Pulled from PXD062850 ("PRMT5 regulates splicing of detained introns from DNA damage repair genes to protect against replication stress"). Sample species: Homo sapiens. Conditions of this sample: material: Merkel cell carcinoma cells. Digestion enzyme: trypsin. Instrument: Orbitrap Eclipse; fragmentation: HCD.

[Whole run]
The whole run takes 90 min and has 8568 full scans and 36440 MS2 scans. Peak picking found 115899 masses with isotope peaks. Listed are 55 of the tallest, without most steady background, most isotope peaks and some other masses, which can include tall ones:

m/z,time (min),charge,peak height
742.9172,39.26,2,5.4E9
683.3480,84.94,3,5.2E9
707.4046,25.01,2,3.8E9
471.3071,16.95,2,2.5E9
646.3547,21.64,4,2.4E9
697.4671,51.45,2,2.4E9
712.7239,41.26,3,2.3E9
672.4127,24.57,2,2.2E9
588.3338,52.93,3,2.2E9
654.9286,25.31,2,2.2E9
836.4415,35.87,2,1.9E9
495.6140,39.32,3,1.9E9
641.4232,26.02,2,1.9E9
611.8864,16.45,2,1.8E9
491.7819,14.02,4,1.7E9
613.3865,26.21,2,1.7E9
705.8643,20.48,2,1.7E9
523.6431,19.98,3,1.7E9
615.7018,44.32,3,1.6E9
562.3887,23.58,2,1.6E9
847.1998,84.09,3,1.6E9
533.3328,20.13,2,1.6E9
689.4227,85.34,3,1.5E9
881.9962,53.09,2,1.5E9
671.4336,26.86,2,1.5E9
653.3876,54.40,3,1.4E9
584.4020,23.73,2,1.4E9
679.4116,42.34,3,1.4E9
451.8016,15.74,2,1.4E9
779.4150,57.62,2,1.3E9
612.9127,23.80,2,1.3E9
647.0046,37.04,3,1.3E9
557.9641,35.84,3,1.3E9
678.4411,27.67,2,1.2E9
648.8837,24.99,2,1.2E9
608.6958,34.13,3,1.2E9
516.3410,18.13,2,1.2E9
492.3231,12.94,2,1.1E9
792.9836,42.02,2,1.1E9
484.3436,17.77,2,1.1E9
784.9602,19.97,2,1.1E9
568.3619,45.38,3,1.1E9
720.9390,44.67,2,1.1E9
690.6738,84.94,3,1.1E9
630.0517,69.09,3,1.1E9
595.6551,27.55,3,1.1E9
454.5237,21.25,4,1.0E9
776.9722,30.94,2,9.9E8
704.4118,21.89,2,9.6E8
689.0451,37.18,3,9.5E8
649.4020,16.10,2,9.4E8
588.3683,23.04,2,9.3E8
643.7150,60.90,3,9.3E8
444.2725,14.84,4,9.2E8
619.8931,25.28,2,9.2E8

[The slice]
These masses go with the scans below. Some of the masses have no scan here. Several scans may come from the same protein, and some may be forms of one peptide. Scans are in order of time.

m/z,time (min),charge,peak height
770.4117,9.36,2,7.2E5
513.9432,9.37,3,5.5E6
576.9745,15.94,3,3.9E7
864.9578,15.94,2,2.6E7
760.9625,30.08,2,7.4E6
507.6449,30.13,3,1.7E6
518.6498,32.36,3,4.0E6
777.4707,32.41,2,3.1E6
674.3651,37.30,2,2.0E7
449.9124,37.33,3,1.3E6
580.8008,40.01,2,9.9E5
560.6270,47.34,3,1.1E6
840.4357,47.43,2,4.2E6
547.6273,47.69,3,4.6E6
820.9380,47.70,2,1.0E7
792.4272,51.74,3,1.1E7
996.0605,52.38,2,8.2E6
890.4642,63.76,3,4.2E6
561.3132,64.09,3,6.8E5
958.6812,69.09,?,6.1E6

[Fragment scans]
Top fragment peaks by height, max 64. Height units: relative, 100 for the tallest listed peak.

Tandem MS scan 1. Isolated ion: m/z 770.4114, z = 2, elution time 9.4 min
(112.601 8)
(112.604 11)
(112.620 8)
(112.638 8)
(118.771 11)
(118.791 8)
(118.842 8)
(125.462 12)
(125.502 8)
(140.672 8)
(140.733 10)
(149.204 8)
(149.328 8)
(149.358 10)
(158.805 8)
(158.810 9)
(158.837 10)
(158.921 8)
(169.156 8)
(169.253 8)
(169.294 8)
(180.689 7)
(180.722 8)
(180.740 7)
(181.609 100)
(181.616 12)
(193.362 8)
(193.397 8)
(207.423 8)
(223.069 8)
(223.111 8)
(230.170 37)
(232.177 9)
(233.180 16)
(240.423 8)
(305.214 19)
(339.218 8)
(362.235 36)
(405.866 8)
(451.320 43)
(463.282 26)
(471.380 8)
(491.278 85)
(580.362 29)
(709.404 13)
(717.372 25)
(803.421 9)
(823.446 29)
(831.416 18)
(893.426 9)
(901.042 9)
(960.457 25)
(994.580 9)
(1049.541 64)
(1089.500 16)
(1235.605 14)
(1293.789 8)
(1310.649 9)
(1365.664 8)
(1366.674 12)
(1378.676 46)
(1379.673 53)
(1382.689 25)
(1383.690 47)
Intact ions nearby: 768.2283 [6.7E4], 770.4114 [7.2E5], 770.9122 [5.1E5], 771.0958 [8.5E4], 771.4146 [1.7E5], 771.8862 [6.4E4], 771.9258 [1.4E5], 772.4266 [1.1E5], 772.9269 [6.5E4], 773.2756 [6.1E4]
Fragment ions: y1 +K[TMTpro] 451.320, y2 +E 580.362, y3 +E 709.404, y4 +N 823.446, y6 +PE 1049.541, b1 +[TMTpro]-G 362.235, b2 +E 491.278, b4 +PE 717.372, b5 +N 831.416, b6 +E 960.457, b7 +E 1089.500, a2 463.282, a5 803.421, tag ion 305.214
Best match: [TMTpro]-GEPENEEK[TMTpro]
Estimated probability: 0.99
Protein: Heterochromatin protein 1-binding protein 3 (HP1BP3, Q5SSJ5)

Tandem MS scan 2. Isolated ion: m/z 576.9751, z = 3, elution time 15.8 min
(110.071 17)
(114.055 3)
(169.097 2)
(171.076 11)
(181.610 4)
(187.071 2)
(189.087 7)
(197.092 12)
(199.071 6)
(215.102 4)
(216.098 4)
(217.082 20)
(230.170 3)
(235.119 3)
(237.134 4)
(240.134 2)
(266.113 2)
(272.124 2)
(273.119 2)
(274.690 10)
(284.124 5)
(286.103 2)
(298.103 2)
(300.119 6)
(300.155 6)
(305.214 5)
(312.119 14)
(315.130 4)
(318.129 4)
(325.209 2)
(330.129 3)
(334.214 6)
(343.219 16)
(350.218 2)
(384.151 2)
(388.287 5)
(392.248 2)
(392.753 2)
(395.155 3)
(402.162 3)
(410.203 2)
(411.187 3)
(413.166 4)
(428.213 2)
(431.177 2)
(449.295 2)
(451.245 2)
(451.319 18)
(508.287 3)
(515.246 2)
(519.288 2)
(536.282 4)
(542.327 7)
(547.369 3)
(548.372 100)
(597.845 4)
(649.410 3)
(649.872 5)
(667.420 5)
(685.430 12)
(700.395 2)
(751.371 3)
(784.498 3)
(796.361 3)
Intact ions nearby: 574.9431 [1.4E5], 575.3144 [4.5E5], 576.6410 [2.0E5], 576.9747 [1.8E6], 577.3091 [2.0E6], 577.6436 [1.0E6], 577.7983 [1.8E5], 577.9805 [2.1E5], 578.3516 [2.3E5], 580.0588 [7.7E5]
Fragment ions: y1 +K[TMTpro] 451.319, y2 +P 548.372, y2++ 274.690, y3 +H 685.430, y3++ 343.219, y4 +V 784.498, y4++ 392.753, y5++ +L 449.295, y7++ +GE 542.327, y9++ +SQ 649.872, y10++ +T 700.395, b1 +[Acetyl]-A 114.055, b2 +T 215.102, b3 +D 330.129, b4 +T 431.177, y3-H2O 667.420, y8-NH3++ 597.845, b2-H2O 197.092, b3-H2O 312.119, b4-H2O 413.166, int(TS-H2O) 171.076, int(GE) 187.071, int(TS) 189.087, int(TD-H2O) 199.071, int(SQ) 216.098, int(TD) 217.082, int(HP) 235.119, int(VH) 237.134, int(SQG) 273.119, int(TDT-H2O) 300.119, int(GEL) 300.155, int(QGE) 315.130, int(TDT) 318.129, int(LVH) 350.218, int(SQGE) 402.162, int(QGEL) 428.213, Imm-H 110.071, tag ion 305.214
Best match: [Acetyl]-ATDTSQGELVHPK[TMTpro]
Estimated probability: 0.99
Protein: Heterochromatin protein 1-binding protein 3 (HP1BP3, Q5SSJ5)

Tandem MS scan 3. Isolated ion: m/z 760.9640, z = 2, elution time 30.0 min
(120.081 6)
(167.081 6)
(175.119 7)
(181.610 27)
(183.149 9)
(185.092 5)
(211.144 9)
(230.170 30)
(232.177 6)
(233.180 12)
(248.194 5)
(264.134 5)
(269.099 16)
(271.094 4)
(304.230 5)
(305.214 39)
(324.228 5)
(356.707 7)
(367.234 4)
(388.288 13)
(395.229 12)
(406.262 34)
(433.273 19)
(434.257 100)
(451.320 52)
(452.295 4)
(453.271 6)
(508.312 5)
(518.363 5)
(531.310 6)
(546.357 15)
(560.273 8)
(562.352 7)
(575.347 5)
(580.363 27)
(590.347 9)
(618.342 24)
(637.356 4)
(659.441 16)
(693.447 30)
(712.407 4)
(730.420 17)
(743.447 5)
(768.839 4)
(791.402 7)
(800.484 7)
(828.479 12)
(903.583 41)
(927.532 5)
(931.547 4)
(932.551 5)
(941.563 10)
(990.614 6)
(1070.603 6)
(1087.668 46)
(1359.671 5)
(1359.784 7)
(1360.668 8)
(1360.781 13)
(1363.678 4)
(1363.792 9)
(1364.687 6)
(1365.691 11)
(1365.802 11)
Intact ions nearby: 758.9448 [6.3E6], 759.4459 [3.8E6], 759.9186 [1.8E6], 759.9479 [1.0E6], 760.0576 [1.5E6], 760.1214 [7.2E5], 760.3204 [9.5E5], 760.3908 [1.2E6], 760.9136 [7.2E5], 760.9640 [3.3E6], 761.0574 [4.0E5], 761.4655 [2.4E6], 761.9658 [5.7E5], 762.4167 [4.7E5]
Fragment ions: y1 +K[TMTpro] 451.320, y2 +E 580.363, y3 +L 693.447, y5 +PL 903.583, y5++ 452.295, y6 +S 990.614, y7 +P 1087.668, b1 +[TMTpro]-E 434.257, b2 +P 531.310, b3 +S 618.342, b5 +PL 828.479, b6 +L 941.563, b7 +E 1070.603, y2-H2O 562.352, a1 406.262, a3 590.347, a5 800.484, int(PS-H2O) 167.081, int(PL-CO) 183.149, int(PS) 185.092, int(PL) 211.144, int(PLL) 324.228, int(PSPL) 395.229, int(PLLE) 453.271, int(PSPLL) 508.312, int(PSPLLE) 637.356, tag ion 305.214
Best match: [TMTpro]-EPSPLLEK[TMTpro]
Estimated probability: 0.99
Protein: Protein polybromo-1 (PBRM1, Q86U86)

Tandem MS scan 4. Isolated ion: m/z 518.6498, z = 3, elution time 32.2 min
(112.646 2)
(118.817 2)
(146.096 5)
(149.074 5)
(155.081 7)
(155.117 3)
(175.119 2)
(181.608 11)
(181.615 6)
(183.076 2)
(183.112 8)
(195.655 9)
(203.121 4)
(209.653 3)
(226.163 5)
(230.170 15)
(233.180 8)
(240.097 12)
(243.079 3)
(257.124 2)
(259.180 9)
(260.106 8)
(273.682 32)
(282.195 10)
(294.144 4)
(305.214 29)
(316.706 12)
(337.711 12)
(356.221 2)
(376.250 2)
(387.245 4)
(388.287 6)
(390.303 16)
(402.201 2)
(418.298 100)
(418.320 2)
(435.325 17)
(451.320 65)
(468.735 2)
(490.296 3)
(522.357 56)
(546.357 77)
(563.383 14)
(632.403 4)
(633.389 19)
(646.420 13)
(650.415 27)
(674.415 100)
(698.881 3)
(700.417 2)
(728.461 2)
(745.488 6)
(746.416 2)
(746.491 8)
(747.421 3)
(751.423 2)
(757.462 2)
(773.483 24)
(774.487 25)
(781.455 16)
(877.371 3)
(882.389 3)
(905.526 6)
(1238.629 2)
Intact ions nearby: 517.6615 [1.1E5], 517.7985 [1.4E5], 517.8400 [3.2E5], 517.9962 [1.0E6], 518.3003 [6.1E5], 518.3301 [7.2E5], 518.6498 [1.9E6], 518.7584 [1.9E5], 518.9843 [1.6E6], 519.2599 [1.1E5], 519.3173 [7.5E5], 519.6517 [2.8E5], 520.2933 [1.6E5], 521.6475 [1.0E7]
Fragment ions: y1 +K[TMTpro] 451.320, y1++ 226.163, y2 +A 522.357, y3 +Q 650.415, y4 +M 781.455, b1 +[TMTpro]-L 418.298, b2 +Q 546.357, b3 +Q 674.415, b4 +V 773.483, y3-H2O 632.403, y3-NH3 633.389, a1 390.303, a3 646.420, a4 745.488, int(QQ) 257.124, int(MQ) 260.106, tag ion 305.214
Best match: [TMTpro]-LQQVMQAK[TMTpro]
Estimated probability: 0.99
Protein: Protein polybromo-1 (PBRM1, Q86U86)

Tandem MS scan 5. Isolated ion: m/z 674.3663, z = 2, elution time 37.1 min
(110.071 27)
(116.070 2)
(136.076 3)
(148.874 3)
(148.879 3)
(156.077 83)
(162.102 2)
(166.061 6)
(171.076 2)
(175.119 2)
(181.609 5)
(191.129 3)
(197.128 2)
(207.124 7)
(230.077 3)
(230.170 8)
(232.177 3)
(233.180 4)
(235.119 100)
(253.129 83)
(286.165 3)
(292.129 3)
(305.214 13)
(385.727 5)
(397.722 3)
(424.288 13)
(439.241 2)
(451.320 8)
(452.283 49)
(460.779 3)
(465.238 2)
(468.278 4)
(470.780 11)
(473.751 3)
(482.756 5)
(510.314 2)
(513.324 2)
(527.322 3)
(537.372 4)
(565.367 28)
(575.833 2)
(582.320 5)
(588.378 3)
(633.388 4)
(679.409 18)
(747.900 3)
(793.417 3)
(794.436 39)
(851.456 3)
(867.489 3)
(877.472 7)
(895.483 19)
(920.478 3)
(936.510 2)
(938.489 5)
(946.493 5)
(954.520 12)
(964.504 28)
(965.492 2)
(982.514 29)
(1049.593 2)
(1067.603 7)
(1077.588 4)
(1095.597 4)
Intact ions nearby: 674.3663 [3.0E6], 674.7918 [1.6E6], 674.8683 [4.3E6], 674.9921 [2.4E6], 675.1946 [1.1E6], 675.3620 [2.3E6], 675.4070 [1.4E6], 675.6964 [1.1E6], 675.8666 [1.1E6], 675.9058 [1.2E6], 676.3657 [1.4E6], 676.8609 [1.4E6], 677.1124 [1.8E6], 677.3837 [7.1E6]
Fragment ions: y1 +H 156.077, y2 +P 253.129, b1 +[TMTpro]-F 452.283, b2 +L 565.367, b3 +N 679.409, b4 +D 794.436, b5 +T 895.483, b6 +S 982.514, b7 +L 1095.597, y2-H2O 235.119, b5-H2O 877.472, b6-H2O 964.504, b6-NH3 965.492, b7-H2O 1077.588, a1 424.288, a2 537.372, a5 867.489, a6 954.520, a7 1067.603, int(ND) 230.077, Imm-H 110.071, tag ion 305.214
Best match: [TMTpro]-FLNDTSLPH
Estimated probability: 0.99
Protein: Unconventional myosin-Ib (MYO1B, O43795)

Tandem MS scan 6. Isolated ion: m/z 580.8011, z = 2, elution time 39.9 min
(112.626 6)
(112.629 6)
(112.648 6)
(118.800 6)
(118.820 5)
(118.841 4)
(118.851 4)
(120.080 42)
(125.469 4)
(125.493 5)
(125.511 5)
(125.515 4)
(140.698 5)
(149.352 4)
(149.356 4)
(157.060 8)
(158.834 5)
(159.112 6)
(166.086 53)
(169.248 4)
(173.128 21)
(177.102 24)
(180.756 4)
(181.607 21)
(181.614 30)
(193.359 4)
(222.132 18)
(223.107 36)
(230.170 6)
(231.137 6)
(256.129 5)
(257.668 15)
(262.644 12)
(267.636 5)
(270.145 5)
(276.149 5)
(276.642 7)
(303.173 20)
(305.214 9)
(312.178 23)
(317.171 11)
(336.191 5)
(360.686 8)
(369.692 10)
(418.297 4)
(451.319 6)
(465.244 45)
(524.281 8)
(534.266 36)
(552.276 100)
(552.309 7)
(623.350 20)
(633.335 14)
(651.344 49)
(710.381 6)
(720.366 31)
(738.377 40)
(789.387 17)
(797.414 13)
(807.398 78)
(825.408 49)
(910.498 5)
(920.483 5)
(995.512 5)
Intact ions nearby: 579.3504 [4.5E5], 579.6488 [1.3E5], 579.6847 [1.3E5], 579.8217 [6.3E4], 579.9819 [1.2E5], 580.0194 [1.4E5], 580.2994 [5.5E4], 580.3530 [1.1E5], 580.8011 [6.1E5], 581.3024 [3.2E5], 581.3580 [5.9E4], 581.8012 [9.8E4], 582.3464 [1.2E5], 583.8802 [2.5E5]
Fragment ions: y1 +F 166.086, y2 +G 223.107, y3 +L 336.191, b1 +[TMTpro]-C[Carbamidomethyl] 465.244, b2 +S 552.276, b3 +V 651.344, b4 +S 738.377, b5 +S 825.408, b7 +LG 995.512, b2-H2O 534.266, b3-H2O 633.335, b4-H2O 720.366, b5-H2O 807.398, b6-H2O 920.483, a2 524.281, a3 623.350, a4 710.381, a5 797.414, Imm-F 120.080, tag ion 305.214
Best match: [TMTpro]-C[Carbamidomethyl]SVSSLGF
Estimated probability: 0.99
Protein: DNA repair protein RAD50 (RAD50, Q92878)

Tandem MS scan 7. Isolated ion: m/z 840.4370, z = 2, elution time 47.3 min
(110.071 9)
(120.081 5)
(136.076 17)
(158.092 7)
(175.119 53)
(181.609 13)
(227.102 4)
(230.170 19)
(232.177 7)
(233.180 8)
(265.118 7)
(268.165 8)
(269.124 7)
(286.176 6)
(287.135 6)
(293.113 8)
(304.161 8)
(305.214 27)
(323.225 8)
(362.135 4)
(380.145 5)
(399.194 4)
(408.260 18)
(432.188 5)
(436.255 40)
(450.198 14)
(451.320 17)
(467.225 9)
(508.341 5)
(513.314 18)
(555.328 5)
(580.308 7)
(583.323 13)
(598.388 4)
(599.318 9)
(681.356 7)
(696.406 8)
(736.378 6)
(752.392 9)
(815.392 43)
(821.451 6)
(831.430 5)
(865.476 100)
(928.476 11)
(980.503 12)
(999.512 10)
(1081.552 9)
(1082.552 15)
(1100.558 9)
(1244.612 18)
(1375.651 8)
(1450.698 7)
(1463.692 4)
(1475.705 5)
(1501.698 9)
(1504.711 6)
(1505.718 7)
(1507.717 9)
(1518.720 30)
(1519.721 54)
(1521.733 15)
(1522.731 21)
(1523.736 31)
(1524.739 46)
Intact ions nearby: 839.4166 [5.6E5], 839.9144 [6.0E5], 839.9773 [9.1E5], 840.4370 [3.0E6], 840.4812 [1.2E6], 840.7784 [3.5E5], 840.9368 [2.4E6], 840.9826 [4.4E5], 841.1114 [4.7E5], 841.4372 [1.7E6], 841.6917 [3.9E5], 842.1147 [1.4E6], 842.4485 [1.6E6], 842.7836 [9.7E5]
Fragment ions: y1 +R 175.119, y2 +E 304.161, y3 +Y 467.225, y4 +I 580.308, y5 +T 681.356, y6 +A 752.392, y7 +L 865.476, y8 +D 980.503, y9 +T 1081.552, y10 +Y 1244.612, b1 +[TMTpro]-M 436.255, b2 +Y 599.318, b4 +TD 815.392, b5 +L 928.476, b6 +A 999.512, b7 +T 1100.558, y1-NH3 158.092, y2-NH3 287.135, y3-NH3 450.198, b7-H2O 1082.552, a1 408.260, precursor-H2O++ 831.430, int(YT) 265.118, int(LAT-H2O) 268.165, int(LAT) 286.176, int(YE) 293.113, int(YTD-H2O) 362.135, int(YTD) 380.145, Imm-Y 136.076, tag ion 305.214
Best match: [TMTpro]-MYTDLATIYER
Estimated probability: 0.99
Protein: V-type proton ATPase subunit B, brain isoform (ATP6V1B2, P21281) (or a close relative)

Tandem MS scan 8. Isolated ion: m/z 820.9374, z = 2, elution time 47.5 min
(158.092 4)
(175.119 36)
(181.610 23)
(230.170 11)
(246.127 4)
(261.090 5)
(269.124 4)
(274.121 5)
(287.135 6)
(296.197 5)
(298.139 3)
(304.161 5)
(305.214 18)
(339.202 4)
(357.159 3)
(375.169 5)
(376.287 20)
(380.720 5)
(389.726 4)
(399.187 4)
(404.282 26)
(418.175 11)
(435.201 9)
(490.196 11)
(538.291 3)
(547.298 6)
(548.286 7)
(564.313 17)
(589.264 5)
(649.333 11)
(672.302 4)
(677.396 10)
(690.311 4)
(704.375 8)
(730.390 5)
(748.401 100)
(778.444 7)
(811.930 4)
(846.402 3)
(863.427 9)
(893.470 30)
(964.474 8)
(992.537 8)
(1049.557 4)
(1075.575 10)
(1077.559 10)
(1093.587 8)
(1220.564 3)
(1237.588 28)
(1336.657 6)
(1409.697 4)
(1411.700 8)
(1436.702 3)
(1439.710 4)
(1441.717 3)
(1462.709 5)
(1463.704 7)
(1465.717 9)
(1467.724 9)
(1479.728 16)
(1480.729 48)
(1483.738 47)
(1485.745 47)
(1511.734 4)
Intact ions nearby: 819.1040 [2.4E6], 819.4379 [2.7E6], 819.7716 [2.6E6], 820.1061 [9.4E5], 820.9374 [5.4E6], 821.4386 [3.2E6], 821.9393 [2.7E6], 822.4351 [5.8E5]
Fragment ions: y1 +R 175.119, y2 +E 304.161, y3 +M 435.201, y4 +I 548.286, y5 +T 649.333, y6 +V 748.401, y7 +D 863.427, y8 +T 964.474, y9 +L 1077.559, y10 +C[Carbamidomethyl] 1237.588, b1 +[TMTpro]-V 404.282, b2 +C[Carbamidomethyl] 564.313, b3 +L 677.396, b4 +T 778.444, b5 +D 893.470, b6 +V 992.537, b7 +T 1093.587, y1-NH3 158.092, y2-NH3 287.135, y3-NH3 418.175, y6-H2O 730.390, y7-NH3 846.402, y10-NH3 1220.564, b7-H2O 1075.575, a1 376.287, precursor-H2O++ 811.930, int(C[Carbamidomethyl]L-CO) 246.127, int(ME) 261.090, int(C[Carbamidomethyl]L) 274.121, int(C[Carbamidomethyl]LT-H2O) 357.159, int(C[Carbamidomethyl]LT) 375.169, int(C[Carbamidomethyl]LTD) 490.196, tag ion 305.214
Best match: [TMTpro]-VC[Carbamidomethyl]LTDVTIMER
Estimated probability: 0.99
Protein: DNA repair protein RAD50 (RAD50, Q92878)

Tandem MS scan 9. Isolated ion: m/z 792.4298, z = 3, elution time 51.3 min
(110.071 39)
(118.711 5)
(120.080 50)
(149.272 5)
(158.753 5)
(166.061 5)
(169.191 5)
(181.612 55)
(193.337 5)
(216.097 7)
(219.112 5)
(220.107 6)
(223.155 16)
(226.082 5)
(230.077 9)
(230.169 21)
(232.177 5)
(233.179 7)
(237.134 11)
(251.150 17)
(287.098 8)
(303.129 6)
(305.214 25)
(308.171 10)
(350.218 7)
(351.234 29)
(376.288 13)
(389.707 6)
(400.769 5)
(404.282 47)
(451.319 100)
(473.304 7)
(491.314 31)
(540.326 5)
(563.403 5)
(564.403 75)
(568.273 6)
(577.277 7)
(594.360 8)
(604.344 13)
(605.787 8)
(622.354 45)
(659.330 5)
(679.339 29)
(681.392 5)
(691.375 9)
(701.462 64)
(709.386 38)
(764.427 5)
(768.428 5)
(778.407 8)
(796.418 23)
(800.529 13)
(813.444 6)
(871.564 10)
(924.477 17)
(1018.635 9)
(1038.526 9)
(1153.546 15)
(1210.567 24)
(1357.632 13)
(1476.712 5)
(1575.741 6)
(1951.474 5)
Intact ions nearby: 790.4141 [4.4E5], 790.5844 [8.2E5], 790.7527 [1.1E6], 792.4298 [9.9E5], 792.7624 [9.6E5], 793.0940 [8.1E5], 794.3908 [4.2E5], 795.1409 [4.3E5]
Fragment ions: y1 +K[TMTpro] 451.319, y2 +L 564.403, y3 +H 701.462, y3++ 351.234, y4 +V 800.529, y4++ 400.769, y5 +A 871.564, y6 +F 1018.635, b1 +[TMTpro]-V 404.282, b2 +S 491.314, b3 +M 622.354, b4 +S 709.386, b5 +S 796.418, b6 +Q 924.477, b7 +N 1038.526, b8 +D 1153.546, b9 +G 1210.567, b10 +F 1357.632, b12 +FA 1575.741, b2-H2O 473.304, b3-H2O 604.344, b4-H2O 691.375, b5-H2O 778.407, a1 376.288, a3 594.360, a4 681.392, a5 768.428, int(SQ) 216.097, int(FA) 219.112, int(HL-CO) 223.155, int(ND) 230.077, int(VH) 237.134, int(HL) 251.150, int(NDG) 287.098, int(SSQ) 303.129, int(AVH) 308.171, int(VHL) 350.218, Imm-H 110.071, Imm-F 120.080, tag ion 305.214
Best match: [TMTpro]-VSMSSQNDGFFAVHLK[TMTpro]
Estimated probability: 0.99
Protein: Unconventional myosin-Ib (MYO1B, O43795)

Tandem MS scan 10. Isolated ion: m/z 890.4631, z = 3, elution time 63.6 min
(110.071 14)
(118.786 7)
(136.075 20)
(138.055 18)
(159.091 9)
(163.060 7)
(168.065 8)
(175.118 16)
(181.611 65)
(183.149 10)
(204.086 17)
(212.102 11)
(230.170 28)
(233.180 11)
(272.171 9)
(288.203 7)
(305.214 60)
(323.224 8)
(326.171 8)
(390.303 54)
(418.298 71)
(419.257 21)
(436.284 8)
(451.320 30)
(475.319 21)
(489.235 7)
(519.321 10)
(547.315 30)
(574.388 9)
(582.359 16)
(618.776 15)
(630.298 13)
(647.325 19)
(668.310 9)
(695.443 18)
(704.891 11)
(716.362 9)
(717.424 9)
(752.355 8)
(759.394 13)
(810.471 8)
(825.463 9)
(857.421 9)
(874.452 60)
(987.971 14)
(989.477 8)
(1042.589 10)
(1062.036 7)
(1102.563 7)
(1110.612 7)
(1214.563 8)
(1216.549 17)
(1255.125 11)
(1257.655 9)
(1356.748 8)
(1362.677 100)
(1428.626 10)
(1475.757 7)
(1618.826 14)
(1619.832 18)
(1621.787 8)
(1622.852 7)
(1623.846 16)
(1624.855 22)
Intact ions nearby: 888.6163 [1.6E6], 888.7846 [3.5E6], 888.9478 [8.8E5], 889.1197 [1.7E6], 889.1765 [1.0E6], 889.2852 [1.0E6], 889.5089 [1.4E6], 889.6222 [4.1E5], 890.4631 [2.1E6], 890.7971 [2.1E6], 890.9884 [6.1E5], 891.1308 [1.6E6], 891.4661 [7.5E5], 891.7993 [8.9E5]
Fragment ions: none
Best match: unassigned

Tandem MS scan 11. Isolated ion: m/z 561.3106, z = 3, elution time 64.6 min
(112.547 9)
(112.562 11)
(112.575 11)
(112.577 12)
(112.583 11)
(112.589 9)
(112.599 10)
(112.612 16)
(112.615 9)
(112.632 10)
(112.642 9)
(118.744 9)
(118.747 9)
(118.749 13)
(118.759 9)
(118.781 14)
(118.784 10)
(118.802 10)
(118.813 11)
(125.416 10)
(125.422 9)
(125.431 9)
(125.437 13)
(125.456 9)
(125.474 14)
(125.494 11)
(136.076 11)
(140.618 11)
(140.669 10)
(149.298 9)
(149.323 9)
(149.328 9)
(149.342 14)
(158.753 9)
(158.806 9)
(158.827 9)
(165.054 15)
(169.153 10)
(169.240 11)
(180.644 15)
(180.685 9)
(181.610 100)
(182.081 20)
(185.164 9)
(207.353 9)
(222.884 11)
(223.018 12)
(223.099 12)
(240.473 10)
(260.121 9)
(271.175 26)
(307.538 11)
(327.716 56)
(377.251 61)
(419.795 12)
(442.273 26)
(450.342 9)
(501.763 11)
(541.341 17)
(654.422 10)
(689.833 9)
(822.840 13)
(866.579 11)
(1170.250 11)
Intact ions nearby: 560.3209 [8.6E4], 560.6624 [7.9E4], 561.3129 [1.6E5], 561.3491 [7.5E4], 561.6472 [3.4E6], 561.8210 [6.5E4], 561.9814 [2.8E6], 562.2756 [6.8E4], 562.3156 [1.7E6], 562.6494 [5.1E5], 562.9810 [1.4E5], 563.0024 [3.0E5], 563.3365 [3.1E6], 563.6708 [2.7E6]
Fragment ions: y1 +Y 182.081, b1 +[TMTpro]-H 442.273, b2 +V 541.341, b2++ 271.175, b3 +L 654.422, b3++ 327.716, b4++ +V 377.251, b5 +I 866.579, Imm-Y 136.076
Best match: [TMTpro]-HVLVILTDMSSY
Estimated probability: 0.99
Protein: V-type proton ATPase subunit B, brain isoform (ATP6V1B2, P21281) (or a close relative)

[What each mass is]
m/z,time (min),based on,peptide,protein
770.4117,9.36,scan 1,[TMTpro]-GEPENEEK[TMTpro],HP1BP3
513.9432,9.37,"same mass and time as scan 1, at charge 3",[TMTpro]-GEPENEEK[TMTpro],HP1BP3
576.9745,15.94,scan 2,[Acetyl]-ATDTSQGELVHPK[TMTpro],HP1BP3
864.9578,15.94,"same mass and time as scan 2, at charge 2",[Acetyl]-ATDTSQGELVHPK[TMTpro],HP1BP3
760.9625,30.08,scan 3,[TMTpro]-EPSPLLEK[TMTpro],PBRM1
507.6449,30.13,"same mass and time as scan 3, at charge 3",[TMTpro]-EPSPLLEK[TMTpro],PBRM1
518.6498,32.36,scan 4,[TMTpro]-LQQVMQAK[TMTpro],PBRM1
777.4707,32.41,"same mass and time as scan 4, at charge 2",[TMTpro]-LQQVMQAK[TMTpro],PBRM1
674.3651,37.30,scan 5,[TMTpro]-FLNDTSLPH,MYO1B
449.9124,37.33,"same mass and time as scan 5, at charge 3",[TMTpro]-FLNDTSLPH,MYO1B
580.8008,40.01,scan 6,[TMTpro]-C[Carbamidomethyl]SVSSLGF,RAD50
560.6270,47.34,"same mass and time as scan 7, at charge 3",[TMTpro]-MYTDLATIYER,ATP6V1B2 (or a close relative)
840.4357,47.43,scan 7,[TMTpro]-MYTDLATIYER,ATP6V1B2 (or a close relative)
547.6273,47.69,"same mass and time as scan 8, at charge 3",[TMTpro]-VC[Carbamidomethyl]LTDVTIMER,RAD50
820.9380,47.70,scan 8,[TMTpro]-VC[Carbamidomethyl]LTDVTIMER,RAD50
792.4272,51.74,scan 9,[TMTpro]-VSMSSQNDGFFAVHLK[TMTpro],MYO1B
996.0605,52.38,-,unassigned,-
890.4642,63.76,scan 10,unassigned,-
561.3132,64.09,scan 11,[TMTpro]-HVLVILTDMSSY,ATP6V1B2 (or a close relative)
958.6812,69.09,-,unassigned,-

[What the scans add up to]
- Scans 1 and 2: 2 peptides of Heterochromatin protein 1-binding protein 3 (HP1BP3, Q5SSJ5). These scans cover residues 2-14 and 98-105 of its 553 residues.
- Scans 3 and 4: 2 peptides of Protein polybromo-1 (PBRM1, Q86U86). These scans cover residues 476-483 and 1300-1307 of its 1689 residues.
- Scans 5 and 9: 2 peptides of Unconventional myosin-Ib (MYO1B, O43795). These scans cover residues 499-507 and 1037-1052 of its 1136 residues.
- Scans 6 and 8: 2 peptides of DNA repair protein RAD50 (RAD50, Q92878). These scans cover residues 787-797 and 1302-1309 of its 1312 residues.
- Scans 7 and 11: 2 peptides of V-type proton ATPase subunit B, brain isoform (ATP6V1B2, P21281). These scans cover residues 292-303 and 327-337 of its 511 residues. Each could also come from a close relative.